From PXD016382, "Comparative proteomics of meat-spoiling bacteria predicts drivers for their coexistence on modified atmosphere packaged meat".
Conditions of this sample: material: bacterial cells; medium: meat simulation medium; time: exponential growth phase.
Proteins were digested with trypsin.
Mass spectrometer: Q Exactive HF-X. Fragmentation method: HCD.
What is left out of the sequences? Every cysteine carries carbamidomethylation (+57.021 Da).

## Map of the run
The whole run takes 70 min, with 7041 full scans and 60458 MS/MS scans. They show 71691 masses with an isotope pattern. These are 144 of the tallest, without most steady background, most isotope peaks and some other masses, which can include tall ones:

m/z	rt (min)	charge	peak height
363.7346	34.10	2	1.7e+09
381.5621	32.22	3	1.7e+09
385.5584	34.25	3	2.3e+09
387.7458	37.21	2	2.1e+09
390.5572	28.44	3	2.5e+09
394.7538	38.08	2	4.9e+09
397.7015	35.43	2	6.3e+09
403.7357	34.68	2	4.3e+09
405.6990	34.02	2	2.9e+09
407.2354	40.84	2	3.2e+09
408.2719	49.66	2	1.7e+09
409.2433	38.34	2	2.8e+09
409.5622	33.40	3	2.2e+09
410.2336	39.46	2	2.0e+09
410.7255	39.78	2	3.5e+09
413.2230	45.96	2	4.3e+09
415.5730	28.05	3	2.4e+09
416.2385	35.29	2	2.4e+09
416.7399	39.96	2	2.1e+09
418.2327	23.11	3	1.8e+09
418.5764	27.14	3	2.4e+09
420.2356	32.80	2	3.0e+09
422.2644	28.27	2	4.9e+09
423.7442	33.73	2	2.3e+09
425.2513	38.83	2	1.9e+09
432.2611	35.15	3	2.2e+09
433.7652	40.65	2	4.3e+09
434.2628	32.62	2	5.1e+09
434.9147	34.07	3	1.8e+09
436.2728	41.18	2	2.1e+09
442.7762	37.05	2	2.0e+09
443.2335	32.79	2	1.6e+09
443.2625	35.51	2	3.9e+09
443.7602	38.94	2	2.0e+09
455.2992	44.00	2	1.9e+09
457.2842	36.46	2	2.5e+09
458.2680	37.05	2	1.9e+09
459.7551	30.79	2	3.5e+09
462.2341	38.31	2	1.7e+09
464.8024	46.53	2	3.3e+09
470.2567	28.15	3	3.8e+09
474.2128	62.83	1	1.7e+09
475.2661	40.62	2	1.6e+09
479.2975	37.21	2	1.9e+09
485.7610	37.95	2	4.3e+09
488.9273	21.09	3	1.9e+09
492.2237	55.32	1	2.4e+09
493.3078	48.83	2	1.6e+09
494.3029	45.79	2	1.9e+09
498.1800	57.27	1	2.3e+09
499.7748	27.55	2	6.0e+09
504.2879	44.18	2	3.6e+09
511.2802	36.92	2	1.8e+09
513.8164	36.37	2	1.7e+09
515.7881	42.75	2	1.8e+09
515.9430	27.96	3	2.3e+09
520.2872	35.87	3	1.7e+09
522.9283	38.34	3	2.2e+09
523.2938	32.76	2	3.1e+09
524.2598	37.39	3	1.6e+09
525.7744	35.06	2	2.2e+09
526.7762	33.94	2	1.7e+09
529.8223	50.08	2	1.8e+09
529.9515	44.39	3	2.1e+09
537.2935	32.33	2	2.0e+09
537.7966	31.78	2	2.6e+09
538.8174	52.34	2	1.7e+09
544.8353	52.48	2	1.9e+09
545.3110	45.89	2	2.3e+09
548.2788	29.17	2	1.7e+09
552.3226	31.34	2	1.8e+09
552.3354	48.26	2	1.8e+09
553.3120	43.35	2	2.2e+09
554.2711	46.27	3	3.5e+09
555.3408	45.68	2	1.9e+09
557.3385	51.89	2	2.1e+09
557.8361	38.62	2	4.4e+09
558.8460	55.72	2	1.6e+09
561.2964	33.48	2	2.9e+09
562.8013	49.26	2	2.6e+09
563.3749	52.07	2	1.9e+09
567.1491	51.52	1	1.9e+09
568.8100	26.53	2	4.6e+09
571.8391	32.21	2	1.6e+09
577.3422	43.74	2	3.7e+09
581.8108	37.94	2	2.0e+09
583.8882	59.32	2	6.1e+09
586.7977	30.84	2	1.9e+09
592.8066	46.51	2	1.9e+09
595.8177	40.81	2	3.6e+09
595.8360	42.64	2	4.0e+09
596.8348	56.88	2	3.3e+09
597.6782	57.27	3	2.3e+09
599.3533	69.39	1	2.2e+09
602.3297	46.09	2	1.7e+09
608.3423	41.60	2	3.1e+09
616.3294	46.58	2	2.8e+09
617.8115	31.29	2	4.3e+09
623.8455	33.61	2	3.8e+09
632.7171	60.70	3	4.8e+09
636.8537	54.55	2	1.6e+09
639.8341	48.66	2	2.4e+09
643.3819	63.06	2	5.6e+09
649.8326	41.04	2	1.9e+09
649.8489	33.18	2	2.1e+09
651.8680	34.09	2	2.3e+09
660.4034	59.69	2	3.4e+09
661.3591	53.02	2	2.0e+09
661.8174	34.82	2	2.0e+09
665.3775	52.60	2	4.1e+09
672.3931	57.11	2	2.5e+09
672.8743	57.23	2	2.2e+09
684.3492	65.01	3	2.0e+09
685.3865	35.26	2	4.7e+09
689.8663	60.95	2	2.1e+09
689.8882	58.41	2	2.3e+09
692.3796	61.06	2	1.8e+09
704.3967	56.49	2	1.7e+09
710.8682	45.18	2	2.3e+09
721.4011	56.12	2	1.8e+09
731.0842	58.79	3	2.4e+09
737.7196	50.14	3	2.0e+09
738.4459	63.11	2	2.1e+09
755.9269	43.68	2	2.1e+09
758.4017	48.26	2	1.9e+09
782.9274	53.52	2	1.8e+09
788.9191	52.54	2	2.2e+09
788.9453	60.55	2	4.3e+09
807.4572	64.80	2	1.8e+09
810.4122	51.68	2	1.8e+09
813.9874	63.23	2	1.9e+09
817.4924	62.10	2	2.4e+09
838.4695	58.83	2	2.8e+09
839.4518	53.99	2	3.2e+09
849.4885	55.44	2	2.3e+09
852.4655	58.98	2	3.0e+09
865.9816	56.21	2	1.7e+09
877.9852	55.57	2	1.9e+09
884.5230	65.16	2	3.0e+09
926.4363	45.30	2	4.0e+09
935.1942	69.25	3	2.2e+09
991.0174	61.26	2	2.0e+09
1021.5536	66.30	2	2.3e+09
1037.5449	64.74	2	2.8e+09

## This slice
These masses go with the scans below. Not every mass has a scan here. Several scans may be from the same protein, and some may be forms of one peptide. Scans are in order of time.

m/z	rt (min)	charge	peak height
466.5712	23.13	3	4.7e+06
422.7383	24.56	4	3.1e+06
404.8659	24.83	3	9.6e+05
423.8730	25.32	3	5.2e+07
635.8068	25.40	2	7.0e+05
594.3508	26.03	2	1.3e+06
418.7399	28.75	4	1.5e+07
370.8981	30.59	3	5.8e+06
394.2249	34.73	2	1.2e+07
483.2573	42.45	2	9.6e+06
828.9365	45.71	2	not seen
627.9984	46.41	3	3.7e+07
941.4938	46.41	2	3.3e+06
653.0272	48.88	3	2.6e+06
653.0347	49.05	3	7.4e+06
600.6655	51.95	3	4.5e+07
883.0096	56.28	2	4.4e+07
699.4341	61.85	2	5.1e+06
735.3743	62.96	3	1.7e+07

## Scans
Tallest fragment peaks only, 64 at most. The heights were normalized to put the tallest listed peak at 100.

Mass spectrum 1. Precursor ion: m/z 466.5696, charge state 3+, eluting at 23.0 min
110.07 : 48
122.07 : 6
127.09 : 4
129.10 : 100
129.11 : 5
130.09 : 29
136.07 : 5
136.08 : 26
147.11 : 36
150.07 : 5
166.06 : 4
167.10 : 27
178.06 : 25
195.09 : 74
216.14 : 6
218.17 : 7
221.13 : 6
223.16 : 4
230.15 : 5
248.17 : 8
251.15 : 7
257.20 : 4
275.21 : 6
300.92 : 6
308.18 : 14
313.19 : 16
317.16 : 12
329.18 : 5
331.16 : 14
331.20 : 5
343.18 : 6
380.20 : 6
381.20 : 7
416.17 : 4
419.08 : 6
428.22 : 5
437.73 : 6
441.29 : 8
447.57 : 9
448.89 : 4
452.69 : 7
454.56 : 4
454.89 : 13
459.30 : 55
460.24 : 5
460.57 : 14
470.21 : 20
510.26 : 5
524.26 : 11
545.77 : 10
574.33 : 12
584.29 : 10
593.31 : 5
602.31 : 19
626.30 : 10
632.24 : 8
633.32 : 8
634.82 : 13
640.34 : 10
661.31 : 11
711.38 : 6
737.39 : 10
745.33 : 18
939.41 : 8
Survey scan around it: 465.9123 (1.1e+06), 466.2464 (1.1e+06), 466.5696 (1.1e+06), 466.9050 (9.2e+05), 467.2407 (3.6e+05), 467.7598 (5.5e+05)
Identified fragments:
y1 147.11
y2 275.21
y4 459.30
y4++ 230.15
y5 574.33
y6 737.39
y7++ 437.73
y9++ 545.77
y10++ 602.31
y11+++ 447.57
b2 195.09
b3 308.18
b5 524.26
b6 661.31
b6++ 331.16
b8 939.41
b8++ 470.21
b11++ 626.30
y1-H2O 129.10
y1-NH3 130.09
y2-H2O 257.20
y4-H2O 441.29
y10-H2O++ 593.31
a2 167.10
a6 633.32
precursor-H2O+++ 460.57
SK internal 216.14
HL-CO internal 223.16
HL internal 251.15
PSK internal 313.19
DHY internal 416.17
DPSK internal 428.22
imm. H 110.07
imm. Y 136.08
Top hit: GHLTDHYDPSKK (highly likely)

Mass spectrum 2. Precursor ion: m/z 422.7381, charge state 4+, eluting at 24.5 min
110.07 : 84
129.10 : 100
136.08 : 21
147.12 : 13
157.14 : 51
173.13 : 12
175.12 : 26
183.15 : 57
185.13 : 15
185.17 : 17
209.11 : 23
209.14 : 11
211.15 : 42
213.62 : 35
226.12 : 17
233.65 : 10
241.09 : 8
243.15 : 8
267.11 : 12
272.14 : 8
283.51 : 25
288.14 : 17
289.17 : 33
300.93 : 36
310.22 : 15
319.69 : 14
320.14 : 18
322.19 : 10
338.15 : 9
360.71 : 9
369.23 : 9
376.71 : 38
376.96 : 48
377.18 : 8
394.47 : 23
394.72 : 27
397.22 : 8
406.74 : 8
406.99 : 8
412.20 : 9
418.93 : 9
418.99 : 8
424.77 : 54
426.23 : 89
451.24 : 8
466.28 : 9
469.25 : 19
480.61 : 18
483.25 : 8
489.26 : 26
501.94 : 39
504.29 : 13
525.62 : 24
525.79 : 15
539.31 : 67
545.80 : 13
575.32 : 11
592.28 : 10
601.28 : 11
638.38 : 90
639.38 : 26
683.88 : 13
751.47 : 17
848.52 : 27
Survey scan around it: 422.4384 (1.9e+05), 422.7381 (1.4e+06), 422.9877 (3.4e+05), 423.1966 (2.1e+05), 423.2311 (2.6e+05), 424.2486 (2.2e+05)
Identified fragments:
y1 175.12
y2 289.17
y3 426.23
y3++ 213.62
y4 539.31
y5 638.38
y5++ 319.69
y6 751.47
y7 848.52
y7++ 424.77
y7+++ 283.51
y11++ 683.88
y12+++ 501.94
y12++++ 376.71
y13+++ 525.62
y13++++ 394.47
b2 185.13
b3 322.19
b4 451.24
b4++ 226.12
b9++ 525.79
b10++ 575.32
y2-NH3 272.14
b7-NH3++ 412.20
a2 157.14
precursor-CH4SO++++ 406.74
PI-CO internal 183.15
AH internal 209.11
PI internal 211.15
NK internal 243.15
HE internal 267.11
PIV internal 310.22
AHE-H2O internal 320.14
AHE internal 338.15
imm. H 110.07
y12++++ M+1 376.96
y13++++ M+1 394.72
Top hit: LAHEM(ox)NKPIVIHNR (almost certain)

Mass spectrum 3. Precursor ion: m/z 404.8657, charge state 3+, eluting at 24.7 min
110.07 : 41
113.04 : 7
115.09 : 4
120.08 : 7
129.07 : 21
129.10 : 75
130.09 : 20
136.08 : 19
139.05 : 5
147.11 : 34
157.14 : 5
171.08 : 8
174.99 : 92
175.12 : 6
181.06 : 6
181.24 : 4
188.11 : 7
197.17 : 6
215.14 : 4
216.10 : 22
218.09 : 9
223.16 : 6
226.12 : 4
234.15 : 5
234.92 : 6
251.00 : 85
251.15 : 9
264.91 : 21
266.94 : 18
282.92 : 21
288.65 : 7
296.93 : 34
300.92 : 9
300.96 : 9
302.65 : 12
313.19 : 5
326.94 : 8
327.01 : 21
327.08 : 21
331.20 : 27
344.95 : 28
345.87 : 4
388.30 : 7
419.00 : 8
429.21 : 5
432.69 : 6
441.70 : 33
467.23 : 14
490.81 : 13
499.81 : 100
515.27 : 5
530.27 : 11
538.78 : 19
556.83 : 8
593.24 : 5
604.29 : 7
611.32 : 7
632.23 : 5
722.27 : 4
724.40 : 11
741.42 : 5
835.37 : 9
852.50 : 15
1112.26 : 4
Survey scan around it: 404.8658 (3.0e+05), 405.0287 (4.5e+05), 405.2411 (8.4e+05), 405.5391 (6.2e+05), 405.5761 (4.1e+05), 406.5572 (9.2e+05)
Identified fragments:
y1 147.11
y2 234.15
y3 331.20
b2 251.15
b4 467.23
b5 604.29
b5++ 302.65
b7++ 441.70
y1-H2O 129.10
y1-NH3 130.09
y3-H2O 313.19
y4-NH3 429.21
b7-H2O++ 432.69
a2 223.16
imm. H 110.07
imm. Y 136.08
Top hit: HLTDHYDPSK (almost certain)

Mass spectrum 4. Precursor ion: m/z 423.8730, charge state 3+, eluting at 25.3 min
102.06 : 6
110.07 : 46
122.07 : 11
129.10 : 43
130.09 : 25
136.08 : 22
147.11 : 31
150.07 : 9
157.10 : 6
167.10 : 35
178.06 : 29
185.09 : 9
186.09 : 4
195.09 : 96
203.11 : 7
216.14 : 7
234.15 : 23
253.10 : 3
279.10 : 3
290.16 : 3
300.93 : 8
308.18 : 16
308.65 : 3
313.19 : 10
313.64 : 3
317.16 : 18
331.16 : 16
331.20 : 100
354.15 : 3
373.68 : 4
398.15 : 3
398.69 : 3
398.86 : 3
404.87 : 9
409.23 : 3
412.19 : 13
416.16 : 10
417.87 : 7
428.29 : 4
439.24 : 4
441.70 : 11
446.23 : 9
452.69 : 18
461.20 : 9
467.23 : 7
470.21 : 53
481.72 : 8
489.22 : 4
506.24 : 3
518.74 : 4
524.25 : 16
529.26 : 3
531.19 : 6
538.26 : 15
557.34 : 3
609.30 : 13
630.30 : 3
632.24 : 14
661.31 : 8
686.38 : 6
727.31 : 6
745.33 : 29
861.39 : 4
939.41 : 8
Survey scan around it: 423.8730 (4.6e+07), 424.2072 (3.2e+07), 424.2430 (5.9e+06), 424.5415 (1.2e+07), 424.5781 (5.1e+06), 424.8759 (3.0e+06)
Against scan 3, this peptide measures about 57.02 Da heavier. Shared peaks include scan 3's y1, y2 and y3. Moved by the same mass, divided by the ion's charge: that scan's b2 to 308.18 (b3 here), b4 to 524.25 (b5 here), b5 to 661.31 (b6 here), b5++ to 331.16 (b6++ here), b7++ to 470.21 (b8++ here).
Identified fragments:
y1 147.11
y2 234.15
y3 331.20
y4 446.23
y5 609.30
y6++ 373.68
y7 861.39
y8++ 481.72
y9++ 538.26
y10+++ 404.87
b2 195.09
b3 308.18
b4 409.23
b5 524.25
b6 661.31
b6++ 331.16
b8 939.41
b8++ 470.21
b9++ 518.74
y1-H2O 129.10
y1-NH3 130.09
y2-H2O 216.14
y3-H2O 313.19
y3-H2O++ 157.10
y9-H2O++ 529.26
b3-H2O 290.16
b5-H2O 506.24
b8-H2O++ 461.20
a2 167.10
precursor-H2O+++ 417.87
PS internal 185.09
DH internal 253.10
YD internal 279.10
TDH internal 354.15
DHY internal 416.16
HLTD internal 467.23
DHYD internal 531.19
imm. H 110.07
imm. Y 136.08
Top hit: GHLTDHYDPSK (almost certain)

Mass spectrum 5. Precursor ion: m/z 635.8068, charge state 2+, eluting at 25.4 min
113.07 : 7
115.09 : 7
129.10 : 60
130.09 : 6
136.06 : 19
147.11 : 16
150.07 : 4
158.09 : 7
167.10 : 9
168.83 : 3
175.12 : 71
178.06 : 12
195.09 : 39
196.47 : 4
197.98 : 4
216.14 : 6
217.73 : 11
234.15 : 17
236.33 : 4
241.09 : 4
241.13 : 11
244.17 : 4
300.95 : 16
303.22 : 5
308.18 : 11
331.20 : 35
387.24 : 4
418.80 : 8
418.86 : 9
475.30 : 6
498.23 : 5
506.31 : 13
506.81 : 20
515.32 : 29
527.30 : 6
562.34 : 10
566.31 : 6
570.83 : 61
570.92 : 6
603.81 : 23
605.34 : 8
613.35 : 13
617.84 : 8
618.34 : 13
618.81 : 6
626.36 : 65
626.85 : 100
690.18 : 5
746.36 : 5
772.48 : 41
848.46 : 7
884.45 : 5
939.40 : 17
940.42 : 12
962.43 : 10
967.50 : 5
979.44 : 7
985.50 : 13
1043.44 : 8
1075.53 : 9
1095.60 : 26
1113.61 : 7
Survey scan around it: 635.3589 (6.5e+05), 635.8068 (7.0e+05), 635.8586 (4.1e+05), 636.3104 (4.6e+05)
Identified fragments:
y1 147.11
y2 234.15
y3 331.20
y6 746.36
y8 962.43
y9 1075.53
b2 195.09
b3 308.18
b8 939.40
y1-H2O 129.10
y1-NH3 130.09
y2-H2O 216.14
a2 167.10
Top hit: GHLTDHYDPSK with an M+1 precursor (almost certain)

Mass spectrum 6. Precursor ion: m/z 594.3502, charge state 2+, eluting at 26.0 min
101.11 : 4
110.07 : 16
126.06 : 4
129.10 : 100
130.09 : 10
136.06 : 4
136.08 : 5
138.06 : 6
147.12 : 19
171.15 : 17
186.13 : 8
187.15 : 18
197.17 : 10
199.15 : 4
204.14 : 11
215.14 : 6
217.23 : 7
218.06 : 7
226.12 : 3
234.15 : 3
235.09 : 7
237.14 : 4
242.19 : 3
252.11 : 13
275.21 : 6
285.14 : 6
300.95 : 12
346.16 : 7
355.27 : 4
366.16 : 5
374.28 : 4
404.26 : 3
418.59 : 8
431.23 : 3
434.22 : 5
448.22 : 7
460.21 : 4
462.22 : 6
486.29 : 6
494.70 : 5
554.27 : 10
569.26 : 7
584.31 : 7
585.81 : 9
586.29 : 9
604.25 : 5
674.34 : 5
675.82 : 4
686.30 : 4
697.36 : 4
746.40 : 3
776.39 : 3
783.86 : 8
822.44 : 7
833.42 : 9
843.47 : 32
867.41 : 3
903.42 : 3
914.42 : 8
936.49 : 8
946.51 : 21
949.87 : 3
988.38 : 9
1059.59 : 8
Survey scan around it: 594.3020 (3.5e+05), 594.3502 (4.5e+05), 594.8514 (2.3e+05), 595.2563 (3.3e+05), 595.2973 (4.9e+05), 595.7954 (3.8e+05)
Identified fragments:
y1 147.12
y2 204.14
y4 404.26
y7 746.40
y8 833.42
y9 946.51
y10 1059.59
b2 242.19
b3 355.27
y1-H2O 129.10
y1-NH3 130.09
y2-H2O 186.13
a1 101.11
Top hit: KIISNNNSIGK (highly likely)

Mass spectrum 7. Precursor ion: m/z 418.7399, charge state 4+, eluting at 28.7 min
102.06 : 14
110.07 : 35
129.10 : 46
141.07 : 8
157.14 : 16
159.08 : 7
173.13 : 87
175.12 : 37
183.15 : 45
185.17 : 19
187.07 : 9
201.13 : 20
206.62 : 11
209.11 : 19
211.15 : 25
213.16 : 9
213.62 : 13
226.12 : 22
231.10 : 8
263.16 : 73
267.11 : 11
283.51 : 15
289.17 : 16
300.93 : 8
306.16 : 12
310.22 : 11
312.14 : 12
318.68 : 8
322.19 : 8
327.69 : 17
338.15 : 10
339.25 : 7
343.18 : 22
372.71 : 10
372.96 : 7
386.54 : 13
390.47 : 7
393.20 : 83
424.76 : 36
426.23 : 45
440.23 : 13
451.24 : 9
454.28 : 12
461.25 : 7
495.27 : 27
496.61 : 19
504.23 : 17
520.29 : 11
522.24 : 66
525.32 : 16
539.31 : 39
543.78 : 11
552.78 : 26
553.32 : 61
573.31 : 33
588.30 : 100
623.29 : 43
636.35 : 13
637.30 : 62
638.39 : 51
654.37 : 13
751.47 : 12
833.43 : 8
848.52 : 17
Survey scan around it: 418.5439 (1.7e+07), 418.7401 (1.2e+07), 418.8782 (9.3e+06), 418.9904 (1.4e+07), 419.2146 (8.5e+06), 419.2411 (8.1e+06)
Compared with scan 2, this peptide measures about 15.99 Da lighter. Recurring here: that scan's y3, y3++, y4, y5, y6, y7, y7++ and y7+++. Shifted by that mass, divided by the ion's charge: that scan's y12+++ to 496.61, y12++++ to 372.71, y13+++ to 520.29, y13++++ to 390.47.
Identified fragments:
y1 175.12
y2 289.17
y3 426.23
y3++ 213.62
y4 539.31
y5 638.39
y6 751.47
y7 848.52
y7++ 424.76
y7+++ 283.51
y12+++ 496.61
y12++++ 372.71
y13+++ 520.29
y13++++ 390.47
b3 322.19
b4 451.24
b4++ 226.12
a2 157.14
PIV internal 310.22
AHE internal 338.15
imm. E 102.06
imm. H 110.07
y12++++ M+1 372.96
Top hit: LAHEMNKPIVIHNR (almost certain)

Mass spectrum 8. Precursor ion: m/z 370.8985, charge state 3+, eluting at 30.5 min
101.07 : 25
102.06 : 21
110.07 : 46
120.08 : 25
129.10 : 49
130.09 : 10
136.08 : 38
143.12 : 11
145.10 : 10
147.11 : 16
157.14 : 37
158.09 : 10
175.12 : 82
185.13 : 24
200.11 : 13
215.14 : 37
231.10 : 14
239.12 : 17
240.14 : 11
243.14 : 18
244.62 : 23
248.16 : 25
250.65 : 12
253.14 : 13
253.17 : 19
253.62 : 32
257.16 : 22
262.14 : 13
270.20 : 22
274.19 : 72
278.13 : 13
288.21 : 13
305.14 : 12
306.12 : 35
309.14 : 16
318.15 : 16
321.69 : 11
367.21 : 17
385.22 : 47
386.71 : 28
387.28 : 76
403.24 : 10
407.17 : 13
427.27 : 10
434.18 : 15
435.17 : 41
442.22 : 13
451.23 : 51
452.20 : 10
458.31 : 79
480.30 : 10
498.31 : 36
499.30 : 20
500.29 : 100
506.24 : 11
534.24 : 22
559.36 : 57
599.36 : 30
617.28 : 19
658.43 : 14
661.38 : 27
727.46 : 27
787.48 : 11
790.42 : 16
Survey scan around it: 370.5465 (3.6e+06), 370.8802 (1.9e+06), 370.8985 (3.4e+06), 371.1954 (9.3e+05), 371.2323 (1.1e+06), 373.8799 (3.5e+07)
Identified fragments:
y1 175.12
y3 403.24
y4 500.29
y4++ 250.65
y5 599.36
y6 727.46
y9++ 499.30
b2 185.13
y1-NH3 158.09
y3-H2O 385.22
a2 157.14
AQKV internal 427.27
imm. Q 101.07
Top hit: IAAQKVPIDR (almost certain)

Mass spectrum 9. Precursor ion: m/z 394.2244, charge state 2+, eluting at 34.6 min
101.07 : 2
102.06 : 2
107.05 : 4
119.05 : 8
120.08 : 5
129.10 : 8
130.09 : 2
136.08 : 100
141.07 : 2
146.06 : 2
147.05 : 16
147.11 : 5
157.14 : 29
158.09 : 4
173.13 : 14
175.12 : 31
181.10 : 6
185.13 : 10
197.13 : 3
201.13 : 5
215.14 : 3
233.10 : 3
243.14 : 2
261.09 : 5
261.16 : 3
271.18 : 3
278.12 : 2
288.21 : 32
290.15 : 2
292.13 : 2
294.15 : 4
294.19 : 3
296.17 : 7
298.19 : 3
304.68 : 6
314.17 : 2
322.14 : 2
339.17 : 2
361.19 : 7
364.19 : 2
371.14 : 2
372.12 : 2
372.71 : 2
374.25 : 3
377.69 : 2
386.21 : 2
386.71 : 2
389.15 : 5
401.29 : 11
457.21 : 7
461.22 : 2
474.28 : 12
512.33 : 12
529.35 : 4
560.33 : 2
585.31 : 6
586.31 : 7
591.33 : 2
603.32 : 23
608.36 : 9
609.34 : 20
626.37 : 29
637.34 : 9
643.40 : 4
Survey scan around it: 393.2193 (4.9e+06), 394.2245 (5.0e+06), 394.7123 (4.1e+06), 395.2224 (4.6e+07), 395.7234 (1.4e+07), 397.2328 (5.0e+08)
Identified fragments:
y1 175.12
y2 290.15
y3 361.19
y4 474.28
y5 603.32
b2 185.13
b3 314.17
y1-NH3 158.09
y5-H2O 585.31
a2 157.14
imm. E 102.06
Top hit: ALELADR (highly likely)

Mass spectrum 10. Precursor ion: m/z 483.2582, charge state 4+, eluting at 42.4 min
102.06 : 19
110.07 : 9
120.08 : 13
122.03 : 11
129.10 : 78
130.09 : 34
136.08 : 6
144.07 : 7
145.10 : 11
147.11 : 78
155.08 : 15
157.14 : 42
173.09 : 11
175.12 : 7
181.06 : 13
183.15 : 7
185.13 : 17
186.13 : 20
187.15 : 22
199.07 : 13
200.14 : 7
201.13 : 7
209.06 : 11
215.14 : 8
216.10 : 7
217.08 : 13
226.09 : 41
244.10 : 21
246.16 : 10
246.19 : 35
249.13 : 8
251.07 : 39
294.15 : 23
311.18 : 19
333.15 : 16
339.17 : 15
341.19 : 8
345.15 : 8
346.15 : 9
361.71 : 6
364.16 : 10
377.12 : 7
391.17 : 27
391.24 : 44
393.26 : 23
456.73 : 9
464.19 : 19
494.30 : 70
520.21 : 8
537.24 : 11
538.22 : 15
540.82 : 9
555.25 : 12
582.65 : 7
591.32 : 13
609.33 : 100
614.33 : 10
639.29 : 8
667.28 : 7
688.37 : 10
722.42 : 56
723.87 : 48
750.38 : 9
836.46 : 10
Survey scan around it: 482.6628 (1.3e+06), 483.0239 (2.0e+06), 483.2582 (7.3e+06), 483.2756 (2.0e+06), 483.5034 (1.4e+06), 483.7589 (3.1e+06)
Identified fragments:
y1 147.11
y10++ 614.33
y1-NH3 130.09
a1 102.06
a2 173.09
imm. H 110.07
Top hit: EATADTLMILKEEHAEK with an M+1 precursor (less likely); alternatively LSGTVKYGANQTTDISFK (less likely)
The fragments do not clearly separate these candidates.

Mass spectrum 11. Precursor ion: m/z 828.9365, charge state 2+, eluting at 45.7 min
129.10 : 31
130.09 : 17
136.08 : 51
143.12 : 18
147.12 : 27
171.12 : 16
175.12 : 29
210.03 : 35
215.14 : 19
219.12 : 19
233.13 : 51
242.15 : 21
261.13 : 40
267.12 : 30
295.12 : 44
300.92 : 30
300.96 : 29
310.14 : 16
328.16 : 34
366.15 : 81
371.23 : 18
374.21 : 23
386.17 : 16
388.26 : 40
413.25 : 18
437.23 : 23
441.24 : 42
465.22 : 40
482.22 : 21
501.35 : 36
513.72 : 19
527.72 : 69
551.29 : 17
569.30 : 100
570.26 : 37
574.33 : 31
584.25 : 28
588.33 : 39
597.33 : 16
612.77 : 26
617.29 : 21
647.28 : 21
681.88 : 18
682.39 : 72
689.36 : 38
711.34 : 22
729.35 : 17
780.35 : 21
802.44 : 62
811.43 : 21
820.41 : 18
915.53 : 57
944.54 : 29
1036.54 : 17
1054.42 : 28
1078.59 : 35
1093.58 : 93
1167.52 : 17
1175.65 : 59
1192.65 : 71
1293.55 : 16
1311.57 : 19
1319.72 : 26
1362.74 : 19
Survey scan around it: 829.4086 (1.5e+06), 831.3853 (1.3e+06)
Identified fragments:
y1 175.12
y8 1036.54
y9 1093.58
y10 1192.65
y12 1362.74
y12++ 681.88
b2 295.12
b3 366.15
b4 465.22
a2 267.12
a4 437.23
precursor-NH3++ 820.41
imm. Y 136.08
Top hit: YMAVVGFNEETIKR (highly likely)

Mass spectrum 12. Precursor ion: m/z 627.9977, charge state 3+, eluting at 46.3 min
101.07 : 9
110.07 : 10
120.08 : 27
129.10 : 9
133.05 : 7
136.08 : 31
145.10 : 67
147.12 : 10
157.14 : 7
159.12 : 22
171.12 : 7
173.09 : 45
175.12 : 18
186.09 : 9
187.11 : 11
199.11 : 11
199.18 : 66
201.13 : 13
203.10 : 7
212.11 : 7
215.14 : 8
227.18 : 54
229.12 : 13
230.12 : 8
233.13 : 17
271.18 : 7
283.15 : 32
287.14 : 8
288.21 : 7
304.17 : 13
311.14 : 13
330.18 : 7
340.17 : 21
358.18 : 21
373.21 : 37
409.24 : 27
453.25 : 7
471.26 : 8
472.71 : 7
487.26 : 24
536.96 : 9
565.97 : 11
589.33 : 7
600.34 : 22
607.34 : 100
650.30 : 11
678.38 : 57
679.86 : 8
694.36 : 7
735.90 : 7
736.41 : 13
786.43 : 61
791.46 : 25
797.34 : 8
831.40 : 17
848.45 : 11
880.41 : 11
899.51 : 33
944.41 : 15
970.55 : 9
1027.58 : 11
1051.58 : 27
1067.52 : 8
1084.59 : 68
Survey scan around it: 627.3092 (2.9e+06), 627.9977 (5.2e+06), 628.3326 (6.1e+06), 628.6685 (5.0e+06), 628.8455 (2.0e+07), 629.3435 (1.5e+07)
Identified fragments:
y1 175.12
y3 409.24
y5 607.34
y5++ 304.17
y6 678.38
y7 791.46
y9 1051.58
b2 227.18
b7 831.40
y5-H2O 589.33
a2 199.18
imm. H 110.07
imm. C(cam) 133.05
imm. Y 136.08
Top hit: LLVETDCPYLAPTPHR (highly likely)
Another precursor seems to contribute: TAGGAIWLNPEK, charge 2, m/z 628.85; its peaks: y1 147.12, b2 173.09, b3 230.12, b4 287.14, b5 358.18, y3 373.21, b6 471.26, y4 487.26, y5 600.34, y6 786.43, y7 899.51, y8 970.55, y9 1027.58, y10 1084.59

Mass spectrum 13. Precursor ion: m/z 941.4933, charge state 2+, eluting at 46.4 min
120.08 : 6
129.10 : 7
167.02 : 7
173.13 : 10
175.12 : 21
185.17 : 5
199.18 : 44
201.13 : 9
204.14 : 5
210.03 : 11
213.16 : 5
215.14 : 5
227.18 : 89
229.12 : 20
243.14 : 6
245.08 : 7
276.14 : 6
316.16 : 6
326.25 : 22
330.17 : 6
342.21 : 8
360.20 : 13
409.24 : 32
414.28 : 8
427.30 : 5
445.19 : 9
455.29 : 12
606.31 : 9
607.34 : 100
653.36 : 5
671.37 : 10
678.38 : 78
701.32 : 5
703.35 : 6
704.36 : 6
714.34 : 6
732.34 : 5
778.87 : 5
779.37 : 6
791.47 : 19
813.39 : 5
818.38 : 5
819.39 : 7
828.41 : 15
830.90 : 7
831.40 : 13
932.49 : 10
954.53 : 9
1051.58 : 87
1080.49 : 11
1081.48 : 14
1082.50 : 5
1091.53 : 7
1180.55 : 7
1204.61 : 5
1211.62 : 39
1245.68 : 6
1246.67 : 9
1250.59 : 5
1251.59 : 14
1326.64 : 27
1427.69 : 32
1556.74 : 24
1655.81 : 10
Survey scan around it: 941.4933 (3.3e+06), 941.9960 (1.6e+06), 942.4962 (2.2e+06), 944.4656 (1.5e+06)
The same neutral mass as scan 12, at another charge and at about the same time. Shared peaks include that scan's b2, b7, y1, y3, y5, y6, y7 and y9.
Identified fragments:
y1 175.12
y3 409.24
y5 607.34
y6 678.38
y7 791.47
y8 954.53
y9 1051.58
y10 1211.62
y10++ 606.31
y11 1326.64
y12 1427.69
y13 1556.74
y13++ 778.87
y14 1655.81
y14++ 828.41
b2 227.18
b3 326.25
b4 455.29
b6 671.37
b7 831.40
b9 1091.53
b10 1204.61
b6-H2O 653.36
b7-H2O 813.39
a2 199.18
a4 427.30
precursor-H2O++ 932.49
LV-CO internal 185.17
VE-CO internal 201.13
LV internal 213.16
VE internal 229.12
VET internal 330.17
LVE internal 342.21
y13++ M+1 779.37
Top hit: LLVETDCPYLAPTPHR (almost certain)

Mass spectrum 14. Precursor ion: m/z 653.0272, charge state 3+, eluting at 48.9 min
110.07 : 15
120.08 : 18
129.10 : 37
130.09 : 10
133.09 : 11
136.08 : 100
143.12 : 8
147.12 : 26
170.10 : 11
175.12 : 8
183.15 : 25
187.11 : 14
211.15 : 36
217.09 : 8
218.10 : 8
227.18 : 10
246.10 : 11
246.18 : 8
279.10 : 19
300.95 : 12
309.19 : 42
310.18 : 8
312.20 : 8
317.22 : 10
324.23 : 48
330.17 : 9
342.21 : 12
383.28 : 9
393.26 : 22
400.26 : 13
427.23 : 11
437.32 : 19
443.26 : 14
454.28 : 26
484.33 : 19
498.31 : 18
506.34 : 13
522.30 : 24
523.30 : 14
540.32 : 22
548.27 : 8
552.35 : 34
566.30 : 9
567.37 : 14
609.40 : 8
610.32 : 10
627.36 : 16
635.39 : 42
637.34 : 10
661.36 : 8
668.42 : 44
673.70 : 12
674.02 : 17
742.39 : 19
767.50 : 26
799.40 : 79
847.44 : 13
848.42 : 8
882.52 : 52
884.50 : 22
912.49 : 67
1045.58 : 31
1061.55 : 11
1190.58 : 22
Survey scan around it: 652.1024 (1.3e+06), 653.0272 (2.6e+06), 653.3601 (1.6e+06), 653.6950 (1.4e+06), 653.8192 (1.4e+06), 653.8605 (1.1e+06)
Identified fragments:
y1 147.12
y2 246.18
y3 317.22
y4 454.28
y5 567.37
y6 668.42
y8 882.52
y9 1045.58
y9++ 523.30
b3 383.28
b4 498.31
b5 627.36
b6 742.39
b7 799.40
b8 912.49
b10 1190.58
y1-H2O 129.10
y1-NH3 130.09
b15-H2O++ 847.44
a8 884.50
IL internal 227.18
YD internal 279.10
ILD internal 342.21
imm. H 110.07
imm. Y 136.08
Top hit: RILDEN(deam)GLYDVTIHAVK (almost certain)

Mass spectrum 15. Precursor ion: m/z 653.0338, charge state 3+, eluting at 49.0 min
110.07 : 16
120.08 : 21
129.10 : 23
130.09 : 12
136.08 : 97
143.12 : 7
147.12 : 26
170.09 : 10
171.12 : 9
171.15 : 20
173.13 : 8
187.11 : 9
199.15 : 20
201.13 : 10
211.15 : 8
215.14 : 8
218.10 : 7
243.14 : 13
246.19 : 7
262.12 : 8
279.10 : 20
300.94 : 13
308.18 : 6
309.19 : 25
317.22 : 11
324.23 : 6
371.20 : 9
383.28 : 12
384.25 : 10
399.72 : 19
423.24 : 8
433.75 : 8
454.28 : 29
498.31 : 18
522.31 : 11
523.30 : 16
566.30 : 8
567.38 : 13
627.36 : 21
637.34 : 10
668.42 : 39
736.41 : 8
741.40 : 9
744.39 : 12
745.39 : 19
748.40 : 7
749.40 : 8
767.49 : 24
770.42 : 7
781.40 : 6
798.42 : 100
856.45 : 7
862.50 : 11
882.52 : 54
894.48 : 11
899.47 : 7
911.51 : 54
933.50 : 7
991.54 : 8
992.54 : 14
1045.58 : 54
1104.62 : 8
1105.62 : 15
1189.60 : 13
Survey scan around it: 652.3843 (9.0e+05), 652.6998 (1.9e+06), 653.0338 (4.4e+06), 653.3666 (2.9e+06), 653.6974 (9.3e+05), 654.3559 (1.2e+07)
Identified fragments:
y1 147.12
y2 246.19
y3 317.22
y4 454.28
y6 668.42
y7 767.49
y7++ 384.25
y8 882.52
y9 1045.58
y9++ 523.30
b3 383.28
b4 498.31
b5 627.36
b6 741.40
b6++ 371.20
b7 798.42
b7++ 399.72
b8 911.51
b10 1189.60
y1-H2O 129.10
y1-NH3 130.09
b7-NH3 781.40
b8-NH3 894.48
a7 770.42
GL-CO internal 143.12
GL internal 171.12
VT-CO internal 173.13
VT internal 201.13
TI internal 215.14
YD internal 279.10
HAV internal 308.18
TIHA internal 423.24
imm. H 110.07
imm. Y 136.08
Top hit: RILDENGLYDVTIHAVK with an M+1 precursor (almost certain)

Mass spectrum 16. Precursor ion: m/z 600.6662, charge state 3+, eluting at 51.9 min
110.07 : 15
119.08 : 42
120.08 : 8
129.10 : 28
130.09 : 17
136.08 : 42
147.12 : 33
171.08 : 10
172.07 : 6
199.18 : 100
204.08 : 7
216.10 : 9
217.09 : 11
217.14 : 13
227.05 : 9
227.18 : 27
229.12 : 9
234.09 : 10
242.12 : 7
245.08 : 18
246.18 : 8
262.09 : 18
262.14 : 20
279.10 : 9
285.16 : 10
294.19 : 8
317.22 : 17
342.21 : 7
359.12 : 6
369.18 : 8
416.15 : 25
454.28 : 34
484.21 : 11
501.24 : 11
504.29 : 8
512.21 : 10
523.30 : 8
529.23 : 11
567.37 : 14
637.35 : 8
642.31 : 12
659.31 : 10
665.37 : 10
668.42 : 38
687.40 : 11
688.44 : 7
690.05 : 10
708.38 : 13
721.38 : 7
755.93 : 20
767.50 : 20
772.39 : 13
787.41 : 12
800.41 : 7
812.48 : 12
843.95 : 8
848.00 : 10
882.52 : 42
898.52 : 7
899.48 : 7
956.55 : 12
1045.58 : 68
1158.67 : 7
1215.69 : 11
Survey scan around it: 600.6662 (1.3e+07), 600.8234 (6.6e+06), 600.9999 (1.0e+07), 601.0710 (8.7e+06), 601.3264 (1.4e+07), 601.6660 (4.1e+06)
Against scan 14, the neutral mass is about 157.08 Da lighter. Shared peaks include scan 14's y2, y3, y4, y5, y6, y8, y9 and y9++. Shifted by that mass: scan 14's b7 to 642.31 (b6 here).
Identified fragments:
y1 147.12
y2 246.18
y3 317.22
y4 454.28
y5 567.37
y6 668.42
y7 767.50
y8 882.52
y9 1045.58
y9++ 523.30
y10 1158.67
y11 1215.69
y12++ 665.37
y14++ 787.41
y15++ 843.95
b2 227.18
b3 342.21
b6 642.31
y1-H2O 129.10
y1-NH3 130.09
y13-NH3++ 721.38
a2 199.18
NG internal 172.07
DE-CO internal 217.09
LD internal 229.12
DE internal 245.08
YD internal 279.10
NGL internal 285.16
DEN internal 359.12
DENG internal 416.15
imm. H 110.07
imm. Y 136.08
Top hit: ILDENGLYDVTIHAVK (almost certain)

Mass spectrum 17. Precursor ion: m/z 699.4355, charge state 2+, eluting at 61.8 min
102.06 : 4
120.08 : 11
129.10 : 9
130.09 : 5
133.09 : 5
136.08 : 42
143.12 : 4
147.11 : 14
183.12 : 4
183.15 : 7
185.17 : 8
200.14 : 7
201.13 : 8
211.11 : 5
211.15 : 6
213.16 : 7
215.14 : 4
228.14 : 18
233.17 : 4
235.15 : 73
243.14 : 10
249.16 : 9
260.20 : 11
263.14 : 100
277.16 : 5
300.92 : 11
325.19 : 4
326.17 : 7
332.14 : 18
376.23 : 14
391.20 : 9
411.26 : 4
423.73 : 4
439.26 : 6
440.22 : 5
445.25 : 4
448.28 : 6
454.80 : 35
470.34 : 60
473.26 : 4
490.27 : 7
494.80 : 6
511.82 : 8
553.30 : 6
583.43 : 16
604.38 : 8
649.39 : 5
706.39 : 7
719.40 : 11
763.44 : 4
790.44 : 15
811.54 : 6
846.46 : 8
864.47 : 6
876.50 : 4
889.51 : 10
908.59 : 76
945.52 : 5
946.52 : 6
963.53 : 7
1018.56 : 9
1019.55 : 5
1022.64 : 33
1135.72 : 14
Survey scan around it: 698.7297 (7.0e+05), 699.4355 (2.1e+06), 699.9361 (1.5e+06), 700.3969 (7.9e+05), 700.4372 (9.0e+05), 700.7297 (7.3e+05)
Identified fragments:
y1 147.11
y2 260.20
y4 470.34
y5 583.43
y7 811.54
y8 908.59
y8++ 454.80
y9 1022.64
y9++ 511.82
y10 1135.72
b2 263.14
b3 376.23
b4 490.27
y1-H2O 129.10
y1-NH3 130.09
a2 235.15
PI-CO internal 183.15
IN-CO internal 200.14
PI internal 211.15
IN internal 228.14
YI-CO internal 249.16
YI internal 277.16
INP internal 325.19
PID internal 326.17
YIN internal 391.20
PIDI internal 439.26
NPID internal 440.22
imm. Y 136.08
Top hit: VYINPIDIPILK (almost certain)

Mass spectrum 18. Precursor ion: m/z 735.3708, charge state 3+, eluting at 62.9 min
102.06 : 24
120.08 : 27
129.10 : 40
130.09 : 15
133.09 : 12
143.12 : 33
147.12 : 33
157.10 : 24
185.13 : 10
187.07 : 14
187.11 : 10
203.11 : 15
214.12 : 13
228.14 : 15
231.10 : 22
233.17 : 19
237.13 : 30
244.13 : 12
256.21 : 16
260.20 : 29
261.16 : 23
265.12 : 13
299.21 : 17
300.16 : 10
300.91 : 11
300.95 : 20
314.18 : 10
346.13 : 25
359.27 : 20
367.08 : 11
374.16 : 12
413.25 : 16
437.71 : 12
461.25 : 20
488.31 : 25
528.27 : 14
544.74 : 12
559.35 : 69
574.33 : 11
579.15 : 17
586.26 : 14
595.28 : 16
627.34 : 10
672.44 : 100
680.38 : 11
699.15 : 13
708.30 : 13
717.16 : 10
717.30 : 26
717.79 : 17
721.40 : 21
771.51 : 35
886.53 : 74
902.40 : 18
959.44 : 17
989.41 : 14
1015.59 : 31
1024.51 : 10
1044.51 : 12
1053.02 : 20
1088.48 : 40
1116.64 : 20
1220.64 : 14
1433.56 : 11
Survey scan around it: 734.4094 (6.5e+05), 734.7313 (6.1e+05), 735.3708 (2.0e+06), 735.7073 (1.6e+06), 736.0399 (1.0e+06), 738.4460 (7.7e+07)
Identified fragments:
y1 147.12
y2 260.20
y3 359.27
y4 488.31
y5 559.35
y6 672.44
y7 771.51
y8 886.53
y9 1015.59
y10 1116.64
y18++ 1024.51
y19++ 1053.02
b2 157.10
b3 214.12
b9 959.44
b10 1088.48
b10++ 544.74
b13++ 717.30
y1-NH3 130.09
y19-NH3++ 1044.51
b11-H2O++ 586.26
b13-H2O++ 708.30
a2 129.10
LA internal 185.13
GE internal 187.07
ET-CO internal 203.11
GGI internal 228.14
ET internal 231.10
AEV internal 300.16
LAE internal 314.18
TED internal 346.13
VLAE internal 413.25
imm. E 102.06
imm. F 120.08
Top hit: VGGIMHCFGETEDVLAEVLK (almost certain)

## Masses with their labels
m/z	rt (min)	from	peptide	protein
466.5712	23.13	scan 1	GHLTDHYDPSKK	Putative metal-dependent protease/peptidase YugP (A0A2X0PY45)
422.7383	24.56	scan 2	LAHEM(ox)NKPIVIHNR	TatD family deoxyribonuclease (A0A1D2KFH0)
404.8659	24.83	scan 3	HLTDHYDPSK	Putative metal-dependent protease/peptidase YugP (A0A2X0PY45)
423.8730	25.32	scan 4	GHLTDHYDPSK	Putative metal-dependent protease/peptidase YugP (A0A2X0PY45)
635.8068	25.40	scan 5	GHLTDHYDPSK with an M+1 precursor	Putative metal-dependent protease/peptidase YugP (A0A2X0PY45)
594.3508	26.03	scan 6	KIISNNNSIGK	MepB protein (A0A1D2LGJ7)
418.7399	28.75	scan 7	LAHEMNKPIVIHNR	TatD family deoxyribonuclease (A0A1D2KFH0)
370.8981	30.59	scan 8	IAAQKVPIDR	TatD family deoxyribonuclease (A0A1D2KFH0)
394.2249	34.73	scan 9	ALELADR	TatD family deoxyribonuclease (A0A1D2KFH0)
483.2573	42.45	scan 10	EATADTLMILKEEHAEK with an M+1 precursor (only a guess)	TatD family deoxyribonuclease (A0A1D2KFH0), if the peptide is right
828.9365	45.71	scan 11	YMAVVGFNEETIKR	TatD family deoxyribonuclease (A0A1D2KFH0)
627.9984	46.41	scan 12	LLVETDCPYLAPTPHR	TatD family deoxyribonuclease (A0A1D2KFH0)
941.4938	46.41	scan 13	LLVETDCPYLAPTPHR	TatD family deoxyribonuclease (A0A1D2KFH0)
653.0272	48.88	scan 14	RILDEN(deam)GLYDVTIHAVK	Putative metal-dependent protease/peptidase YugP (A0A2X0PY45)
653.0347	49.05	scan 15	RILDENGLYDVTIHAVK with an M+1 precursor	Putative metal-dependent protease/peptidase YugP (A0A2X0PY45)
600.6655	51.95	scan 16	ILDENGLYDVTIHAVK	Putative metal-dependent protease/peptidase YugP (A0A2X0PY45)
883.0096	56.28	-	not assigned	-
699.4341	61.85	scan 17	VYINPIDIPILK	MepB protein (A0A1D2LGJ7)
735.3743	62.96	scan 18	VGGIMHCFGETEDVLAEVLK	TatD family deoxyribonuclease (A0A1D2KFH0)

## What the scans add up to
- Scans 1, 3, 4, 5, 14, 15 and 16: 5 peptides of Putative metal-dependent protease/peptidase YugP (BTBSAS_110066, A0A2X0PY45). These scans cover residues 46-74 of its 225 residues.
- Scans 2, 7, 8, 9, 11, 12, 13 and 18: 6 peptides of TatD family deoxyribonuclease (CNY62_06120, A0A1D2KFH0). These scans cover residues 32-52, 117-130, 148-167 and 188-213 of its 258 residues. Scan 10 may belong here too.
- Scans 6 and 17: 2 peptides of MepB protein (BTBSAS_60089, A0A1D2LGJ7). These scans cover residues 2-13 and 110-120 of its 161 residues.